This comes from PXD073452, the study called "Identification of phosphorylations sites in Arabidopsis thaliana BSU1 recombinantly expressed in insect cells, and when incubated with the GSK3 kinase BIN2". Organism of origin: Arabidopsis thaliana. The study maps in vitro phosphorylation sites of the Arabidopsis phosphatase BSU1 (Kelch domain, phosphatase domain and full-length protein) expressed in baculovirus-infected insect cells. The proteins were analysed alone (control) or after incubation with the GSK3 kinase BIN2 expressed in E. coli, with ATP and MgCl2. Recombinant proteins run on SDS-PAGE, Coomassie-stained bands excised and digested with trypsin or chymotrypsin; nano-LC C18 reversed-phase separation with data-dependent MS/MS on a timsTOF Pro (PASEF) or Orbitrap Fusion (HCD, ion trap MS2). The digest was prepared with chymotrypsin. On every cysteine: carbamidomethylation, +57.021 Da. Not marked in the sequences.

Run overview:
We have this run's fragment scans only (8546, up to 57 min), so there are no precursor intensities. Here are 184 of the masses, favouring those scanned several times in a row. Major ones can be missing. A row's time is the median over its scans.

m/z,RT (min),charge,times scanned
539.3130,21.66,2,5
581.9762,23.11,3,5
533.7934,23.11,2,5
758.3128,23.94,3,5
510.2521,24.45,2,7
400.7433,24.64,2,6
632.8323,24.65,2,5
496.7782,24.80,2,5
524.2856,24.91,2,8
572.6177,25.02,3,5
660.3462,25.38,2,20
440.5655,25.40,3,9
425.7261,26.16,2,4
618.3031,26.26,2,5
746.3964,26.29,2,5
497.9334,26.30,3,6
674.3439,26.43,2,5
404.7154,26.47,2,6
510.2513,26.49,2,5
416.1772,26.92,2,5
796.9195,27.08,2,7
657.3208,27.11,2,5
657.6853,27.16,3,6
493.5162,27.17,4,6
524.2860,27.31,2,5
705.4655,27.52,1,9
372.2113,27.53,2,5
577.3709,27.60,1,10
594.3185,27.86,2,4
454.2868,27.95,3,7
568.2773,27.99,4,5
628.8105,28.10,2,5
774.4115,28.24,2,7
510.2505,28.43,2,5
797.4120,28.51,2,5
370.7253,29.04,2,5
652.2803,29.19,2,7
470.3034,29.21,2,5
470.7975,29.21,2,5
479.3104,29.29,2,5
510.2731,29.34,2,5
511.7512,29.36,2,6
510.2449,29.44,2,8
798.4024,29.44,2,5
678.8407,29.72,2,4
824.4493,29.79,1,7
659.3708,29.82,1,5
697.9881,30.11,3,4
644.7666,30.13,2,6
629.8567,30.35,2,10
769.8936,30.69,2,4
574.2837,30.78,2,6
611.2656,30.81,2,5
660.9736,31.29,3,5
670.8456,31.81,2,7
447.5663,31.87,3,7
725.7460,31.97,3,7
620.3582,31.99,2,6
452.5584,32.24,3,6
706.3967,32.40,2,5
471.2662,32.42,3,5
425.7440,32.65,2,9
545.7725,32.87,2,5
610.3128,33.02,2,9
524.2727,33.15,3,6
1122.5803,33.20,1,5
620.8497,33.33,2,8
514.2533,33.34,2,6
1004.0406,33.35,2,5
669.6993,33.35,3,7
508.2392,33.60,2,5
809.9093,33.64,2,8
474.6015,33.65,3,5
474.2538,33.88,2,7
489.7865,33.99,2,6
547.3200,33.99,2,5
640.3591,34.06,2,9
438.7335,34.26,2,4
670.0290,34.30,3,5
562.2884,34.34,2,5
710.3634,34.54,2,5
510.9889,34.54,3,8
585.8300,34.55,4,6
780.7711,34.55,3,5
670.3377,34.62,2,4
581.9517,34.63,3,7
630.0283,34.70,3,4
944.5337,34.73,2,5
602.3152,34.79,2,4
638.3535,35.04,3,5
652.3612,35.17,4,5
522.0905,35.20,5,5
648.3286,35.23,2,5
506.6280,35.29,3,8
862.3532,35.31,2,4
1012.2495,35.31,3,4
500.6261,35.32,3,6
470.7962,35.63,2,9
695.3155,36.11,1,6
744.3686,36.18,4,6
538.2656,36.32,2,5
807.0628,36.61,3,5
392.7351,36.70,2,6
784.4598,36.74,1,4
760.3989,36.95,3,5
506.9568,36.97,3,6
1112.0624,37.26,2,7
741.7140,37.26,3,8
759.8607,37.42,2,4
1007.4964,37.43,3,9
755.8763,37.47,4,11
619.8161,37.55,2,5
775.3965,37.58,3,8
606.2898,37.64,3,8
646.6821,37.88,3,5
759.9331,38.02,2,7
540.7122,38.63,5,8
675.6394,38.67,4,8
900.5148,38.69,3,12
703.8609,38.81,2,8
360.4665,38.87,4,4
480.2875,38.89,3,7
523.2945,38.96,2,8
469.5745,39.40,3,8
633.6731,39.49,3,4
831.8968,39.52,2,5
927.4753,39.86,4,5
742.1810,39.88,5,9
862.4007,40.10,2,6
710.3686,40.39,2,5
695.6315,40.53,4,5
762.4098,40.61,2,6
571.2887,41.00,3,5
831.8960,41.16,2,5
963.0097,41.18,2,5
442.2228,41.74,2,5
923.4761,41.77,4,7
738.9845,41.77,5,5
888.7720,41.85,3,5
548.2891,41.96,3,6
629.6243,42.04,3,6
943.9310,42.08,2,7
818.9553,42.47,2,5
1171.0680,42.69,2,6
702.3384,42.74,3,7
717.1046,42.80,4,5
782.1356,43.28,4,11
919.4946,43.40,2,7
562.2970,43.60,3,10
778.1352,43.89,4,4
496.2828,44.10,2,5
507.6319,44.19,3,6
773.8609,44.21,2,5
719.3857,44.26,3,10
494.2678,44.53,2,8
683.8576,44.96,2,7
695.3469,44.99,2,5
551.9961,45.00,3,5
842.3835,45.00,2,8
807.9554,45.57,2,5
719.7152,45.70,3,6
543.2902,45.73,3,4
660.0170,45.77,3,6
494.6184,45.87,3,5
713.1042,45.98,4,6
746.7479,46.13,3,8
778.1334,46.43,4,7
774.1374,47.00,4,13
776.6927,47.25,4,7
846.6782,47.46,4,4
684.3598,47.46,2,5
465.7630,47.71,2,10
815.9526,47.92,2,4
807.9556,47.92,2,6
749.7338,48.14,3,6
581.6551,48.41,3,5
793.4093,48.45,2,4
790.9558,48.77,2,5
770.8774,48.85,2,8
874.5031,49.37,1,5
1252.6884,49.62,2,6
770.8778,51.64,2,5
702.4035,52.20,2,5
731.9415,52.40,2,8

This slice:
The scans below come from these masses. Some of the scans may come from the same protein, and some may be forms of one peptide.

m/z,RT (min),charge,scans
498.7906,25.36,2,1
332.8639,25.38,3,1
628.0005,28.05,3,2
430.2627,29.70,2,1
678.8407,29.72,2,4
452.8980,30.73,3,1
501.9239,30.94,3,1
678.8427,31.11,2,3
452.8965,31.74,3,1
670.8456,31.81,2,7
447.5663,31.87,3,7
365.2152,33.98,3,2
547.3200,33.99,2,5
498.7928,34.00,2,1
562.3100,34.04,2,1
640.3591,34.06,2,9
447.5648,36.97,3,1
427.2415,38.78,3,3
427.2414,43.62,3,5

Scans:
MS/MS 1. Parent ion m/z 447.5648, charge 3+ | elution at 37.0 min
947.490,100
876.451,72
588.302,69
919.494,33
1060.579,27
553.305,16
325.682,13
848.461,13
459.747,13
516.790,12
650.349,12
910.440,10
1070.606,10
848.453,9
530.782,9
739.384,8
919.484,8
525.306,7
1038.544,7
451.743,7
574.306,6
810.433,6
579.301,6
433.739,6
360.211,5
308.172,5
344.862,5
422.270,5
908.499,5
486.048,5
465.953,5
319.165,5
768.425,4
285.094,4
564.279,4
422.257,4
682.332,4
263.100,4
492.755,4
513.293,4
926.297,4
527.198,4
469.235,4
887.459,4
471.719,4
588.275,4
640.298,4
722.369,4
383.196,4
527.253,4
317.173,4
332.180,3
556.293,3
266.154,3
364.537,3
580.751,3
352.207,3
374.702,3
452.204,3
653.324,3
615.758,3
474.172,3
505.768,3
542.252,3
Candidates, best first:
#1 HKRMPPEAIDF (very high, 99%)
Assignments: y2-H2O 263.100; b5-NH3^2 317.173; b5^2 325.682; b3 422.257; int KRMP 513.293; a4 525.306; b9^2 530.782; b4 553.305; b10-H2O^2 579.301; b10^2 588.302; b5 650.349; a7 848.453; b7 876.451; a8 919.494; b8 947.490; b9 1060.579

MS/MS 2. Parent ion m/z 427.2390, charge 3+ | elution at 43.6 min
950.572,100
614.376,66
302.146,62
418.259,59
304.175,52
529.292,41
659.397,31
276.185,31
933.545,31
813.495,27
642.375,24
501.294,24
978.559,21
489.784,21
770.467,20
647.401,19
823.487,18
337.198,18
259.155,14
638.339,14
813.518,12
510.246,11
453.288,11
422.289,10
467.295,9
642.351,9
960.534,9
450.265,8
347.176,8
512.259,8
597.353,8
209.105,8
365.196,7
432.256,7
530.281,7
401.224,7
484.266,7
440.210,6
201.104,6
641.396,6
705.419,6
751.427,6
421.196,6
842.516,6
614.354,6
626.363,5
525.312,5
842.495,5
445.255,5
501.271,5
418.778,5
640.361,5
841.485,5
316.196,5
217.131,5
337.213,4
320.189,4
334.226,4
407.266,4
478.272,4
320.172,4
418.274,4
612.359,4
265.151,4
Candidates, best first:
#1 RFPQIKAHPW (very high, 99%)
Assignments: b4^2 265.151; a2 276.185; y2 302.146; b2 304.175; int KAH 337.198; b3 401.224; y3-H2O 421.196; int PQIK 467.295; b8^2 489.784; a4 501.294; y4 510.246; b4-NH3 512.259; b4 529.292; a5 614.376; y5 638.339; b5 642.375; y6 751.427; b6 770.467; b7-H2O 823.487; a8 950.572; b8-H2O 960.534; b8 978.559

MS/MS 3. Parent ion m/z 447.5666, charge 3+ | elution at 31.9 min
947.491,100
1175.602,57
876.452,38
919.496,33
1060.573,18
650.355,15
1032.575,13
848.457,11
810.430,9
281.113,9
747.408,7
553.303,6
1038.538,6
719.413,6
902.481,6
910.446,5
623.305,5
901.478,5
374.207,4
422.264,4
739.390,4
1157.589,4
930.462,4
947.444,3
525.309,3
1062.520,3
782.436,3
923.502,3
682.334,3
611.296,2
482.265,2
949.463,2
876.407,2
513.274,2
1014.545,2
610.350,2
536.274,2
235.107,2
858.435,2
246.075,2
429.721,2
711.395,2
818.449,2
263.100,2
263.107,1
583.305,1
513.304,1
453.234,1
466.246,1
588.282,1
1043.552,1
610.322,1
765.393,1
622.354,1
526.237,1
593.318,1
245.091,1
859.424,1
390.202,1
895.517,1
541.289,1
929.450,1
The same precursor as scan 1, but 5 min earlier. The peaks in common include that scan's b3, b4, b5, b7, b8 and b9.
Candidates, best first:
#1 HKRMPPEAIDF (very high, 99%)
Assignments: y2-H2O 263.100; y2 281.113; b6^2 374.207; b3 422.264; b7-H2O^2 429.721; a4 525.309; b4-NH3 536.274; b4 553.303; int PPEAID 623.305; b5 650.355; a6 719.413; b6 747.408; a7 848.457; b7-H2O 858.435; b7-NH3 859.424; b7 876.452; a8 919.496; b8-NH3 930.462; b8 947.491; a9 1032.575; b9-NH3 1043.552; b9 1060.573; b10-H2O 1157.589; b10 1175.602

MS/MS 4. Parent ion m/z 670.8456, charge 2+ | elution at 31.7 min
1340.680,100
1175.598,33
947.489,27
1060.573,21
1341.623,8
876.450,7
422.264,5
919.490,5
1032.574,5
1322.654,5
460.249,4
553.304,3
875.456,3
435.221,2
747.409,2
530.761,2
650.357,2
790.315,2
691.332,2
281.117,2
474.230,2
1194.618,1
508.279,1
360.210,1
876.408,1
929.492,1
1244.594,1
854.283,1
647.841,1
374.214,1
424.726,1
The same neutral mass as scan 3, at another charge and at about the same time. Recurring here: scan 3's b5, b6, b6^2, b7, b8, b9, b10 and y2.
Candidates, best first:
#1 HKRMPPEAIDF (very high, 99%)
Assignments: y2 281.117; b6^2 374.214; b3 422.264; int PPEAI 508.279; b4 553.304; b5 650.357; y6 691.332; b6 747.409; b7 876.450; a8 919.490; b8-H2O 929.492; b8 947.489; a9 1032.574; b9 1060.573; b10 1175.598; precursor 1340.680

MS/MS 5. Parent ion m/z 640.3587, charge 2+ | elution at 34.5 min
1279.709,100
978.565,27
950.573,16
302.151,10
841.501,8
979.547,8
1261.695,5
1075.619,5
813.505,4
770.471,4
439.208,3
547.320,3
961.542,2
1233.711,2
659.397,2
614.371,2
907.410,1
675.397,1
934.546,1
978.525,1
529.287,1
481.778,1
The same neutral mass as scan 2, at another charge, but 9 min earlier. The peaks in common include that scan's b4, b6, b8 and y2.
Candidates, best first:
#1 RFPQIKAHPW (very high, 99%)
Assignments: y2 302.151; y3 439.208; b4 529.287; int PQIKAH 675.397; b6 770.471; a7 813.505; b7 841.501; a8 950.573; b8-NH3 961.542; b8 978.565; b9 1075.619; precursor 1279.709

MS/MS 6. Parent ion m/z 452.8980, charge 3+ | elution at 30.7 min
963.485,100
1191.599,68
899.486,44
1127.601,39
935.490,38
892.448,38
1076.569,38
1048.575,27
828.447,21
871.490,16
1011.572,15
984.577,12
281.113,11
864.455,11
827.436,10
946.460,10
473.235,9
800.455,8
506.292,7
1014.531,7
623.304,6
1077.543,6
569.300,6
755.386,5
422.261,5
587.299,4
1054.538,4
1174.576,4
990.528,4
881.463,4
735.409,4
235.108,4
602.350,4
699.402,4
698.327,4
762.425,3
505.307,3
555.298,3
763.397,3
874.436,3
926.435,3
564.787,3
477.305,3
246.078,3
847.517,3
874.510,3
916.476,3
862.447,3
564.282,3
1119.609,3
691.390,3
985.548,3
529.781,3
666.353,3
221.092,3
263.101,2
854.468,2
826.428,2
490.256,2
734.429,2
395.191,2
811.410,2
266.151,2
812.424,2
Against scan 3, the neutral mass is about 15.99 Da heavier. The peaks in common include scan 3's b3 and y2. Moved by the same mass: scan 3's b4 to 569.300, b5 to 666.353, b6 to 763.397, b7 to 892.448, b8 to 963.485.
Candidates, best first:
#1 HKRM[Oxidation]PPEAIDF (very high, 99%)
Assignments: y2-H2O 263.101; y2 281.113; int PPEA 395.191; b3 422.261; b8-H2O^2 473.235; b9-H2O^2 529.781; b4 569.300; b10-H2O^2 587.299; b5-CH4SO 602.350; int PPEAID 623.304; b5 666.353; b6-CH4SO 699.402; a6 735.409; b6 763.397; b7-CH4SO 828.447; a7 864.455; b7-H2O 874.436; b7 892.448; b8-CH4SO 899.486; a8 935.490; b8-NH3 946.460; b8 963.485; a9 1048.575; b9 1076.569; b10-CH4SO 1127.601; b10-NH3 1174.576; b10 1191.599

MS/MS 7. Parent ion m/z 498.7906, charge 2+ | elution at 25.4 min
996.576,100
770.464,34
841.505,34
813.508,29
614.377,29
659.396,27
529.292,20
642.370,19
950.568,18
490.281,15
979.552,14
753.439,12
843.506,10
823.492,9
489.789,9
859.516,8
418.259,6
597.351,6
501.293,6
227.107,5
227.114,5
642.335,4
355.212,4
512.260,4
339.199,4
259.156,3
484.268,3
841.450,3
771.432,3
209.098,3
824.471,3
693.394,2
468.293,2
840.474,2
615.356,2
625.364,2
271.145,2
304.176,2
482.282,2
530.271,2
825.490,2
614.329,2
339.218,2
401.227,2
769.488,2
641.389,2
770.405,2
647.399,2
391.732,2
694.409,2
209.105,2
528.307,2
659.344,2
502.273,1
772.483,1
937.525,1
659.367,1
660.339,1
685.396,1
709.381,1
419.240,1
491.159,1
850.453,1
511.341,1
Against scan 2, this peptide measures about 283.13 Da lighter. Shared peaks include that scan's b2, b3, b4, b5 and b6. Shifted by that mass: that scan's y4 to 227.114 (y2 here), y5 to 355.212 (y3 here), y6 to 468.293 (y4 here).
Candidates, best first:
#1 RFPQIKAH (very high, 99%)
Assignments: y2-H2O 209.105; y2 227.114; b2 304.176; y3 355.212; b3 401.227; y4 468.293; precursor-H2O^2 489.789; precursor-NH3^2 490.281; a4 501.293; b4-NH3 512.260; b4 529.292; a5 614.377; b5 642.370; y6 693.394; b6-NH3 753.439; b6 770.464; a7 813.508; b7-H2O 823.492; b7-NH3 824.471; y7 840.474; b7 841.505; precursor 996.576

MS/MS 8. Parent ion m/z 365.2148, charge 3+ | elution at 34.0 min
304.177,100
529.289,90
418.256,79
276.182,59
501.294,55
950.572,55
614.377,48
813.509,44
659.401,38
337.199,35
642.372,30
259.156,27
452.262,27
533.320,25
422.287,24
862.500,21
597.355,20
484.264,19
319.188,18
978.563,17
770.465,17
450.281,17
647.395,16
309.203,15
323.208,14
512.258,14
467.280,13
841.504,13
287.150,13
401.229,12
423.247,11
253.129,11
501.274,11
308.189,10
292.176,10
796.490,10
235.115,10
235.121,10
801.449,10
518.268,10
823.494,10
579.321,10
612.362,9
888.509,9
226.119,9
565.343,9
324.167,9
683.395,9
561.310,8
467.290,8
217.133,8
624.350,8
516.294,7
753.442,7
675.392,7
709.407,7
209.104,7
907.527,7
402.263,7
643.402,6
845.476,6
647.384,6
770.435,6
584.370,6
Compared with scan 7, this peptide measures about 97.06 Da heavier. Shared peaks include that scan's b2, b3, b4, b5, b6 and b7. Moved by the same mass: that scan's y2 to 324.167 (y3 here), y3 to 452.262 (y4 here), y4 to 565.343 (y5 here).
Candidates, best first:
#1 RFPQIKAHP (very high, 99%)
Assignments: y2-H2O 235.121; y2 253.129; a2 276.182; b2-NH3 287.150; b2 304.177; y3 324.167; int KAH 337.199; b3 401.229; int IKAH 450.281; y4 452.262; a4 501.294; b4-NH3 512.258; b4 529.289; y5 565.343; a5 614.377; b5 642.372; int PQIKAH 675.392; b6-NH3 753.442; b6 770.465; a7 813.509; b7-H2O 823.494; b7 841.504; a8 950.572; b8 978.563

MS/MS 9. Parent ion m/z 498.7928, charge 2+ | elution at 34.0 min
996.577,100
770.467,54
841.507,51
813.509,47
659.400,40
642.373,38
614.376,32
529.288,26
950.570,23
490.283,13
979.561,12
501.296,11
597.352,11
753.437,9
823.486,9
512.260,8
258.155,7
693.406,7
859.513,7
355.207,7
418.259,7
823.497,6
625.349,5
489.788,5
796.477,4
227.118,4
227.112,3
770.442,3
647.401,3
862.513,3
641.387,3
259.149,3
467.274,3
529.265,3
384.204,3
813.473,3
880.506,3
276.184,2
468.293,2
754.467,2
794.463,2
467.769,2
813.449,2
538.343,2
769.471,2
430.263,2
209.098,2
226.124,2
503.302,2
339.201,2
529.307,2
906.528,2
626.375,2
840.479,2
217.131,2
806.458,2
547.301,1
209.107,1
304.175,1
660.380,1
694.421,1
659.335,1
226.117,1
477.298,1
Same precursor as scan 7, but 9 min later. Shared peaks include that scan's b5, b6, b7, y2, y3, y4, y6 and y7.
Candidates, best first:
#1 RFPQIKAH (very high, 99%)
Assignments: y2 227.112; a2 276.184; b2 304.175; int PQI 339.201; y3 355.207; b3-NH3 384.204; y4 468.293; precursor-H2O^2 489.788; precursor-NH3^2 490.283; a4 501.296; b4-NH3 512.260; b4 529.288; a5 614.376; b5-NH3 625.349; b5 642.373; y6 693.406; b6-NH3 753.437; b6 770.467; a7 813.509; b7-H2O 823.497; y7 840.479; b7 841.507; precursor 996.577

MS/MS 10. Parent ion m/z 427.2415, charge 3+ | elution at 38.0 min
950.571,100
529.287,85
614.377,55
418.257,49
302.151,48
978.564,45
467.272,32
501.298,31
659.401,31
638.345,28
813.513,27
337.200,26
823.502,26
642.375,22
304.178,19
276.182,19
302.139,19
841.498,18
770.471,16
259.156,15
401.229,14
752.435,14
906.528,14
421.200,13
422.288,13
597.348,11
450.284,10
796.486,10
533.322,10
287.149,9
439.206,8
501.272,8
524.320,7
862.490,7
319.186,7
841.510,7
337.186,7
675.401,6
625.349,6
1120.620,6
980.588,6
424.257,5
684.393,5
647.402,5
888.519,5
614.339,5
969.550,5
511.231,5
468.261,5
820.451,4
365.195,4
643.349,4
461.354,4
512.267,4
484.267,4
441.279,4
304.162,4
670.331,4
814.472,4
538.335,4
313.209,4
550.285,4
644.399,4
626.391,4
The same neutral mass as scan 5, at another charge, but 4 min later. The peaks in common include that scan's b4, b6, b7, b8, y2 and y3.
Candidates, best first:
#1 RFPQIKAHPW (very high, 99%)
Assignments: a2 276.182; b2-NH3 287.149; y2 302.151; b2 304.178; int KAH 337.200; b3 401.229; y3-H2O 421.200; y3 439.206; int IKAH 450.284; a4 501.298; b4-NH3 512.267; b4 529.287; int PQIKA 538.335; a5 614.377; b5-NH3 625.349; y5 638.345; b5 642.375; b6 770.471; a7 813.513; b7-H2O 823.502; b7 841.510; a8 950.571; b8 978.564

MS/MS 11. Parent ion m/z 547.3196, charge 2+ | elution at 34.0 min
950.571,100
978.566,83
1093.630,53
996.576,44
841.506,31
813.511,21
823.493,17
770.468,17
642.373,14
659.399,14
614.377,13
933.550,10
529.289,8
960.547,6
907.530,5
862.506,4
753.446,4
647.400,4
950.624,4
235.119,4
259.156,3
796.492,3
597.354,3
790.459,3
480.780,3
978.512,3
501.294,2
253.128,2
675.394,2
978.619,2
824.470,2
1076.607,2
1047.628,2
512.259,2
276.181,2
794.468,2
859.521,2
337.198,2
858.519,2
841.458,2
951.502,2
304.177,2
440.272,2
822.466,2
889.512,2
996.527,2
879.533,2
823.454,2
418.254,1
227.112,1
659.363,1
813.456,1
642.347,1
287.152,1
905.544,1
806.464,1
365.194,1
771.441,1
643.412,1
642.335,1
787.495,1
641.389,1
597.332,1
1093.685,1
The same neutral mass as scan 8, in a different charge state and at about the same time. The peaks in common include that scan's b2, b4, b5, b6, b7, b8 and y2.
Candidates, best first:
#1 RFPQIKAHP (very high, 99%)
Assignments: y2-H2O 235.119; y2 253.128; a2 276.181; b2-NH3 287.152; b2 304.177; int KAH 337.198; b8-H2O^2 480.780; a4 501.294; b4-NH3 512.259; b4 529.289; a5 614.377; b5 642.373; int PQIKAH 675.394; b6-NH3 753.446; b6 770.468; y7 790.459; a7 813.511; b7-H2O 823.493; b7 841.506; a8 950.571; b8-H2O 960.547; b8 978.566; precursor 1093.630

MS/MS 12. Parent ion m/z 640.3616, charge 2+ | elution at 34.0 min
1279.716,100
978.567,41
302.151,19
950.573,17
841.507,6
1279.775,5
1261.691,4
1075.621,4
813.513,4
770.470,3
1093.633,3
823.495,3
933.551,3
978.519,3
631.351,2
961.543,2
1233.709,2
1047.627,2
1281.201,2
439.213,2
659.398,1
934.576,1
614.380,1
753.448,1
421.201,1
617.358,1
Same precursor as scan 5. Recurring here: scan 5's b6, b7, b8, b9, y2 and y3.
Candidates, best first:
#1 RFPQIKAHPW (high, 90%)
Assignments: y2 302.151; y3-H2O 421.201; y3 439.213; precursor-H2O^2 631.351; b6-NH3 753.448; b6 770.470; a7 813.513; b7-H2O 823.495; b7 841.507; a8 950.573; b8-NH3 961.543; b8 978.567; a9 1047.627; b9 1075.621; precursor 1279.716

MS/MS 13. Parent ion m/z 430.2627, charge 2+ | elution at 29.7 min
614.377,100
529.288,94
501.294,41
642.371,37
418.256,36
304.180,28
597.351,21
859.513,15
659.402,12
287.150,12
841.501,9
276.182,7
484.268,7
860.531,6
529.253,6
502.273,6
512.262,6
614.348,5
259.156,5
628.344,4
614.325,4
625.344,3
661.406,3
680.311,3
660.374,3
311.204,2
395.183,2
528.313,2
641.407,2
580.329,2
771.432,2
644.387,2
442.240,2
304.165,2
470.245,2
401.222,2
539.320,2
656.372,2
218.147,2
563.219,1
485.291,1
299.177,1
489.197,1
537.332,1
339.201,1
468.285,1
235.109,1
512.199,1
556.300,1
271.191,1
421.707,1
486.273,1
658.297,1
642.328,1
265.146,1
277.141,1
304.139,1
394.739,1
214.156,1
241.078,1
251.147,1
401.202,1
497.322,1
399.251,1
Against scan 7, the neutral mass is about 137.06 Da lighter. Recurring here: scan 7's b2, b3, b4 and b5.
Candidates, best first:
#1 RFPQIKA (high, 85%)
Assignments: y2 218.147; b4^2 265.146; a2 276.182; b2-NH3 287.150; b2 304.180; int PQI 339.201; b3 401.222; int FPQI 486.273; a4 501.294; b4-NH3 512.262; b4 529.288; y5-NH3 539.320; a5 614.377; b5-NH3 625.344; b5 642.371; precursor 859.513

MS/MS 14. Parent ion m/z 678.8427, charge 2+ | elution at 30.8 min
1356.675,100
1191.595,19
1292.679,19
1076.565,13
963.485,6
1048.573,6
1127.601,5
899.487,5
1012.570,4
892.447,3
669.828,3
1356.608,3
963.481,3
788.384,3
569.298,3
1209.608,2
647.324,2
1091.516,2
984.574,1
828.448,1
Same neutral mass as scan 6, in a different charge state and at about the same time. Recurring here: scan 6's b4, b7, b8, b9 and b10.
Candidates, best first:
#1 HKRM[Oxidation]PPEAIDF (very high, 99%)
Assignments: b4 569.298; y7 788.384; b7-CH4SO 828.448; b7 892.447; b8-CH4SO 899.487; b8 963.481; b9-CH4SO 1012.570; a9 1048.573; b9 1076.565; y9 1091.516; b10-CH4SO 1127.601; b10 1191.595; precursor 1356.675

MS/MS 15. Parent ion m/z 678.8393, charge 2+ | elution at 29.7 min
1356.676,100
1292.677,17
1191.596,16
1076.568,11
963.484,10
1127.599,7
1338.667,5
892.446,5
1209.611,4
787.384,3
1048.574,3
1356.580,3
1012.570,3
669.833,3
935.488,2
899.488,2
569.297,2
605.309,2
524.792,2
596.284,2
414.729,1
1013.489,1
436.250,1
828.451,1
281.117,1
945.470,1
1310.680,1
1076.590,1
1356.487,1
The same precursor as scan 14. Recurring here: scan 14's b4, b7, b8, b9 and b10.
Candidates, best first:
#1 HKRM[Oxidation]PPEAIDF (very high, 99%)
Assignments: y2 281.117; b4 569.297; precursor-H2O^2 669.833; b7-CH4SO 828.451; b7 892.446; b8-CH4SO 899.488; a8 935.488; b8-H2O 945.470; b8 963.484; b9-CH4SO 1012.570; a9 1048.574; b9 1076.568; b10-CH4SO 1127.599; b10 1191.596; precursor 1356.676

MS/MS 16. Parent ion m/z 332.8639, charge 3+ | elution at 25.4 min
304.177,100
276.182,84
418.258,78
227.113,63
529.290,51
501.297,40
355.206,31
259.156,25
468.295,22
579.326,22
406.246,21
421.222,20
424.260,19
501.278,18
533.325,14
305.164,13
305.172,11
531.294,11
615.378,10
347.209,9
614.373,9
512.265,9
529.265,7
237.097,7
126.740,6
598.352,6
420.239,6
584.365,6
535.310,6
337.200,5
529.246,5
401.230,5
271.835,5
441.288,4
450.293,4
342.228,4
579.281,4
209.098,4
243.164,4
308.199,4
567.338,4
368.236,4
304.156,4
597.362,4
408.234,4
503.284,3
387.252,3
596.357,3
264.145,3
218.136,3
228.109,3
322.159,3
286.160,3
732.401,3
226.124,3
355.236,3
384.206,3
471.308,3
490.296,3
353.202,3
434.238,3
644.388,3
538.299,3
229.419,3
Same neutral mass as scan 9, at another charge, but 9 min earlier. Recurring here: that scan's b2, b4, y2, y3 and y4.
Candidates, best first:
#1 RFPQIKAH (very high, 99%)
Assignments: y2 227.113; a2 276.182; b2 304.177; y3-H2O 337.200; y6^2 347.209; y3 355.206; b3-NH3 384.206; b3 401.230; y4 468.295; a4 501.297; b4-NH3 512.265; b4 529.290; y5-NH3 579.326; y5 596.357

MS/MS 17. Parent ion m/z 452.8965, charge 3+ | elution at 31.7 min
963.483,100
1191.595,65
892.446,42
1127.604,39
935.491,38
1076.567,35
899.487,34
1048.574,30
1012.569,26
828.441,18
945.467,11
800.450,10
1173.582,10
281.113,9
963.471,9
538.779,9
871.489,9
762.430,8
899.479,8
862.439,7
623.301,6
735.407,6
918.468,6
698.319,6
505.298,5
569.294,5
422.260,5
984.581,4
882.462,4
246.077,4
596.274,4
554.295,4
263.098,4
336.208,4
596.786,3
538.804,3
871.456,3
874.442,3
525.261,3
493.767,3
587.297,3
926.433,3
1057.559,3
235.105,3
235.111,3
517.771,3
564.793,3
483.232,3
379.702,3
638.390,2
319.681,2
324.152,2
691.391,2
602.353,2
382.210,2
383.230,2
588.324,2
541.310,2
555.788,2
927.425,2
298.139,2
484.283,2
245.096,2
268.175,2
The same neutral mass as scan 14, at another charge. The peaks in common include that scan's b4, b7, b8, b9 and b10.
Candidates, best first:
#1 HKRM[Oxidation]PPEAIDF (very high, 99%)
Assignments: int M[Oxidation]P 245.096; y2 281.113; int PEA 298.139; b6^2 382.210; b3 422.260; b4-CH4SO 505.298; b4 569.294; b10-H2O^2 587.297; b5-CH4SO 602.353; int PPEAID 623.301; b7-H2O 874.442; b7 892.446; b8-CH4SO 899.487; a8 935.491; b8-H2O 945.467; b8 963.483; b9-CH4SO 1012.569; a9 1048.574; b9 1076.567; b10-H2O 1173.582; b10 1191.595

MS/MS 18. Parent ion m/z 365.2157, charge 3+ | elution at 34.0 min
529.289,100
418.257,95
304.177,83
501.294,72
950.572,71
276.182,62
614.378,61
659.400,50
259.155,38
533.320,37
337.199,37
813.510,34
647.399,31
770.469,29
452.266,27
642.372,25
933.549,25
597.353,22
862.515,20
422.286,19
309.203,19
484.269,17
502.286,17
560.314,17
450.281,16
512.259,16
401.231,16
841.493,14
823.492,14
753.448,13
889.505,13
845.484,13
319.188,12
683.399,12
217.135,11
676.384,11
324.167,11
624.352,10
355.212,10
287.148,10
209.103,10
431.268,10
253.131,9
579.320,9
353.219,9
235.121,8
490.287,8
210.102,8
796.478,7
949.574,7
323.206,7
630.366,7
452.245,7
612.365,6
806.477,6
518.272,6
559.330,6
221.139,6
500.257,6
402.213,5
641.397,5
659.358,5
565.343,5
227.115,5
Same neutral mass as scan 11, at another charge and at about the same time. Recurring here: scan 11's b2, b4, b5, b6 and y2.
Candidates, best first:
#1 RFPQIKAHP (very high, 99%)
Assignments: y2-H2O 235.121; y2 253.131; a2 276.182; b2-NH3 287.148; b2 304.177; y3 324.167; int KAH 337.199; b3 401.231; int IKAH 450.281; y4 452.266; a4 501.294; b4-NH3 512.259; b4 529.289; y5 565.343; a5 614.378; b5 642.372; y6-NH3 676.384; b6-NH3 753.448; b6 770.469; b7-H2O 823.492

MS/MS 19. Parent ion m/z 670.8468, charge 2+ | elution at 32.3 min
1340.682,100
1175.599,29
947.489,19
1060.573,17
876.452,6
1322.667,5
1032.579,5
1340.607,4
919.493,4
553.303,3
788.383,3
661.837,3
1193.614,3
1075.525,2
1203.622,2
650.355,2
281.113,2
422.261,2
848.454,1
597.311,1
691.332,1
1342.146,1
Same neutral mass as scan 3, at another charge and at about the same time. Shared peaks include scan 3's b3, b4, b5, b7, b8, b9, b10 and y2.
Candidates, best first:
#1 HKRMPPEAIDF (very high, 99%)
Assignments: y2 281.113; b3 422.261; b4 553.303; b5 650.355; precursor-H2O^2 661.837; y6 691.332; y7 788.383; a7 848.454; b7 876.452; a8 919.493; b8 947.489; a9 1032.579; b9 1060.573; y9 1075.525; b10 1175.599; y10 1203.622; precursor 1340.682

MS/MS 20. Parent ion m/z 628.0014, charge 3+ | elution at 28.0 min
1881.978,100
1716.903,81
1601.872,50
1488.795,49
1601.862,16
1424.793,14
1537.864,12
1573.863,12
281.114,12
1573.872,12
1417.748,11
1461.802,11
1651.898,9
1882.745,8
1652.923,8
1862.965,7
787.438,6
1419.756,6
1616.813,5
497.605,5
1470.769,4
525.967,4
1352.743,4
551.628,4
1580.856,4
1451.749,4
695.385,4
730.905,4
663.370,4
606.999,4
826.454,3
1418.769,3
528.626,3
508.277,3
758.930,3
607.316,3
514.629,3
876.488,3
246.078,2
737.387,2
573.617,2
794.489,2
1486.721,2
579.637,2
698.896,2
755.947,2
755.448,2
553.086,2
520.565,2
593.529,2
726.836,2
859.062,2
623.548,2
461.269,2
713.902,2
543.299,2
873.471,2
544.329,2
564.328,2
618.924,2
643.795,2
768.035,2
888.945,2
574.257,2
Candidates, best first:
#1 HKIFHKRM[Oxidation]PPEAIDF (very low, 30%)
Assignments: y2 281.114; int PPEAI 508.277; b5 663.370; b11 1417.748; b12-CH4SO 1424.793; b12-H2O 1470.769; y12-NH3 1486.721; b12 1488.795; b13-CH4SO 1537.864; a13 1573.872; b13 1601.872; y13 1616.813; b14 1716.903; precursor 1881.978

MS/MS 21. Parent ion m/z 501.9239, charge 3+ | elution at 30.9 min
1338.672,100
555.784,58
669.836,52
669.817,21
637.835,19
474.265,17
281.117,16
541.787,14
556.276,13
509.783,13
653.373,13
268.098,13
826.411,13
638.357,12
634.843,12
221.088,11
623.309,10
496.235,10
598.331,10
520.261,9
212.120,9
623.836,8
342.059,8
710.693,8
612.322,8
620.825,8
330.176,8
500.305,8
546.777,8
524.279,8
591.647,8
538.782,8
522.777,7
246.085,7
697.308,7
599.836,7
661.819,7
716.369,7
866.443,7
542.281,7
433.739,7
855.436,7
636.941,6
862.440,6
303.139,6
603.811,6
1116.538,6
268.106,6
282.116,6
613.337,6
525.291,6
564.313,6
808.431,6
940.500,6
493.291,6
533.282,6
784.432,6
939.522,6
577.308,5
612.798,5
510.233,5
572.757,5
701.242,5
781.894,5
Against scan 6, this peptide measures about 147.08 Da heavier. Shared peaks include that scan's y2. Moved by the same mass: scan 6's b4 to 716.369 (b5 here), b10 to 1338.672 (b11 here).
Candidates, best first:
#1 FHKRM[Oxidation]PPEAIDF (high, 85%)
Assignments: y2 281.117; precursor-NH3^3 496.235; b8^2 520.261; b9-H2O^2 546.777; b9^2 555.784; b10-NH3^2 603.811; b10^2 612.322; int PPEAID 623.309; b11^2 669.836; b5 716.369; b11 1338.672

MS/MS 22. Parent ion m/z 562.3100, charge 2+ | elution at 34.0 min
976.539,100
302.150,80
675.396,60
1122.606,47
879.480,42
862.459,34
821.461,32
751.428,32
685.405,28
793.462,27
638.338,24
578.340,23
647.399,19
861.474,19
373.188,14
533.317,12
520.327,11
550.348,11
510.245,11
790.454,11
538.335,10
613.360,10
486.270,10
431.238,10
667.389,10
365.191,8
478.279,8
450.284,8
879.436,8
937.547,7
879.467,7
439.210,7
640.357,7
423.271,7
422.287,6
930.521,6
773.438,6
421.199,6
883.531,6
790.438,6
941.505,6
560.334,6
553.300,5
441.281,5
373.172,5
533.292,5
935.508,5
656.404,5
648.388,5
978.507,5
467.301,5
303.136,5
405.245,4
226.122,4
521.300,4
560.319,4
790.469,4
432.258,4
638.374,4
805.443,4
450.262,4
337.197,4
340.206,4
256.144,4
Against scan 2, this peptide measures about 156.09 Da lighter. Recurring here: scan 2's y2, y4, y5 and y6.
Candidates, best first:
#1 FPQIKAHPW (very high, 99%)
Assignments: y2 302.150; int KAH 337.197; b3 373.188; y3-H2O 421.199; y3 439.210; int QIKA 441.281; int IKAH 450.284; int PQIK 467.301; b4 486.270; y4 510.245; int PQIKA 538.335; precursor-H2O^2 553.300; y5 638.338; b6-H2O 667.389; int PQIKAH 675.396; b6 685.405; y6 751.428; b7-NH3 805.443; y7-NH3 862.459; y7 879.480; y8 976.539

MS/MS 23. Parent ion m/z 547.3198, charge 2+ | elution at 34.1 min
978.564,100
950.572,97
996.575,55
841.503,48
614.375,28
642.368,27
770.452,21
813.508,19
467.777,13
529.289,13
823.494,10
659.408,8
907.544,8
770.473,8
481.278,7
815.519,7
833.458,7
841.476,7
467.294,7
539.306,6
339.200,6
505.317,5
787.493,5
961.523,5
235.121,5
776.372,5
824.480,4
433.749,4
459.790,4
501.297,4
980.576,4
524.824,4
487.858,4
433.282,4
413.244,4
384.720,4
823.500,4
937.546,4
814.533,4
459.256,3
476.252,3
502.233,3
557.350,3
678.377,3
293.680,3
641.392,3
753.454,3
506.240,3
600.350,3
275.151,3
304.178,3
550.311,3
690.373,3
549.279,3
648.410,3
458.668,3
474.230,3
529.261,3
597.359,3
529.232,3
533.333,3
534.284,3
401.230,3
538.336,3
Same neutral mass as scan 18, in a different charge state and at about the same time. The peaks in common include that scan's b2, b3, b4, b5 and b6.
Candidates, best first:
#1 RFPQIKAHP (very high, 99%)
Assignments: y2-H2O 235.121; b2 304.178; int PQI 339.200; b3 401.230; b8-NH3^2 481.278; a4 501.297; b4 529.289; int PQIKA 538.336; a5 614.375; b5 642.368; b6 770.473; a7 813.508; b7-H2O 823.494; b7-NH3 824.480; b7 841.503; a8 950.572; b8 978.564

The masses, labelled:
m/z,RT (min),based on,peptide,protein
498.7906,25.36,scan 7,RFPQIKAH,ASK7 (or a close relative)
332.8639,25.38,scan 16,RFPQIKAH,ASK7 (or a close relative)
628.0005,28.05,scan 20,HKIFHKRM[Oxidation]PPEAIDF (only a guess),"ASK7, if the peptide is right"
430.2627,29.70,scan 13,RFPQIKA,ASK7 (or a close relative)
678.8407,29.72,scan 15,HKRM[Oxidation]PPEAIDF,ASK7
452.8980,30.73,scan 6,HKRM[Oxidation]PPEAIDF,ASK7
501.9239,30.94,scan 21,FHKRM[Oxidation]PPEAIDF,ASK7
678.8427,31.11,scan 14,HKRM[Oxidation]PPEAIDF,ASK7
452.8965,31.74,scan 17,HKRM[Oxidation]PPEAIDF,ASK7
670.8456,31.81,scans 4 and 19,HKRMPPEAIDF,ASK7
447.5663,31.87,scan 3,HKRMPPEAIDF,ASK7
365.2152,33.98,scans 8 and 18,RFPQIKAHP,ASK7 (or a close relative)
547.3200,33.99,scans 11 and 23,RFPQIKAHP,ASK7 (or a close relative)
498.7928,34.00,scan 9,RFPQIKAH,ASK7 (or a close relative)
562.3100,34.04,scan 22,FPQIKAHPW,ASK7 (or a close relative)
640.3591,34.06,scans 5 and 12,RFPQIKAHPW,ASK7 (or a close relative)
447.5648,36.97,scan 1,HKRMPPEAIDF,ASK7
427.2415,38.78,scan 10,RFPQIKAHPW,ASK7 (or a close relative)
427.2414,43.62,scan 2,RFPQIKAHPW,ASK7 (or a close relative)

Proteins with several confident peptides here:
- Scans 1, 2, 3, 4, 5, 6, 7, 8, 9, 10, 11, 12, 13, 14, 15, 16, 17, 18, 19, 21, 22 and 23: 7 peptides of Shaggy-related protein kinase eta (ASK7, Q39011). These scans cover residues 276-285 and 289-300 of its 380 residues. 5 of the peptides could also come from a close relative. Scan 20 may belong here too.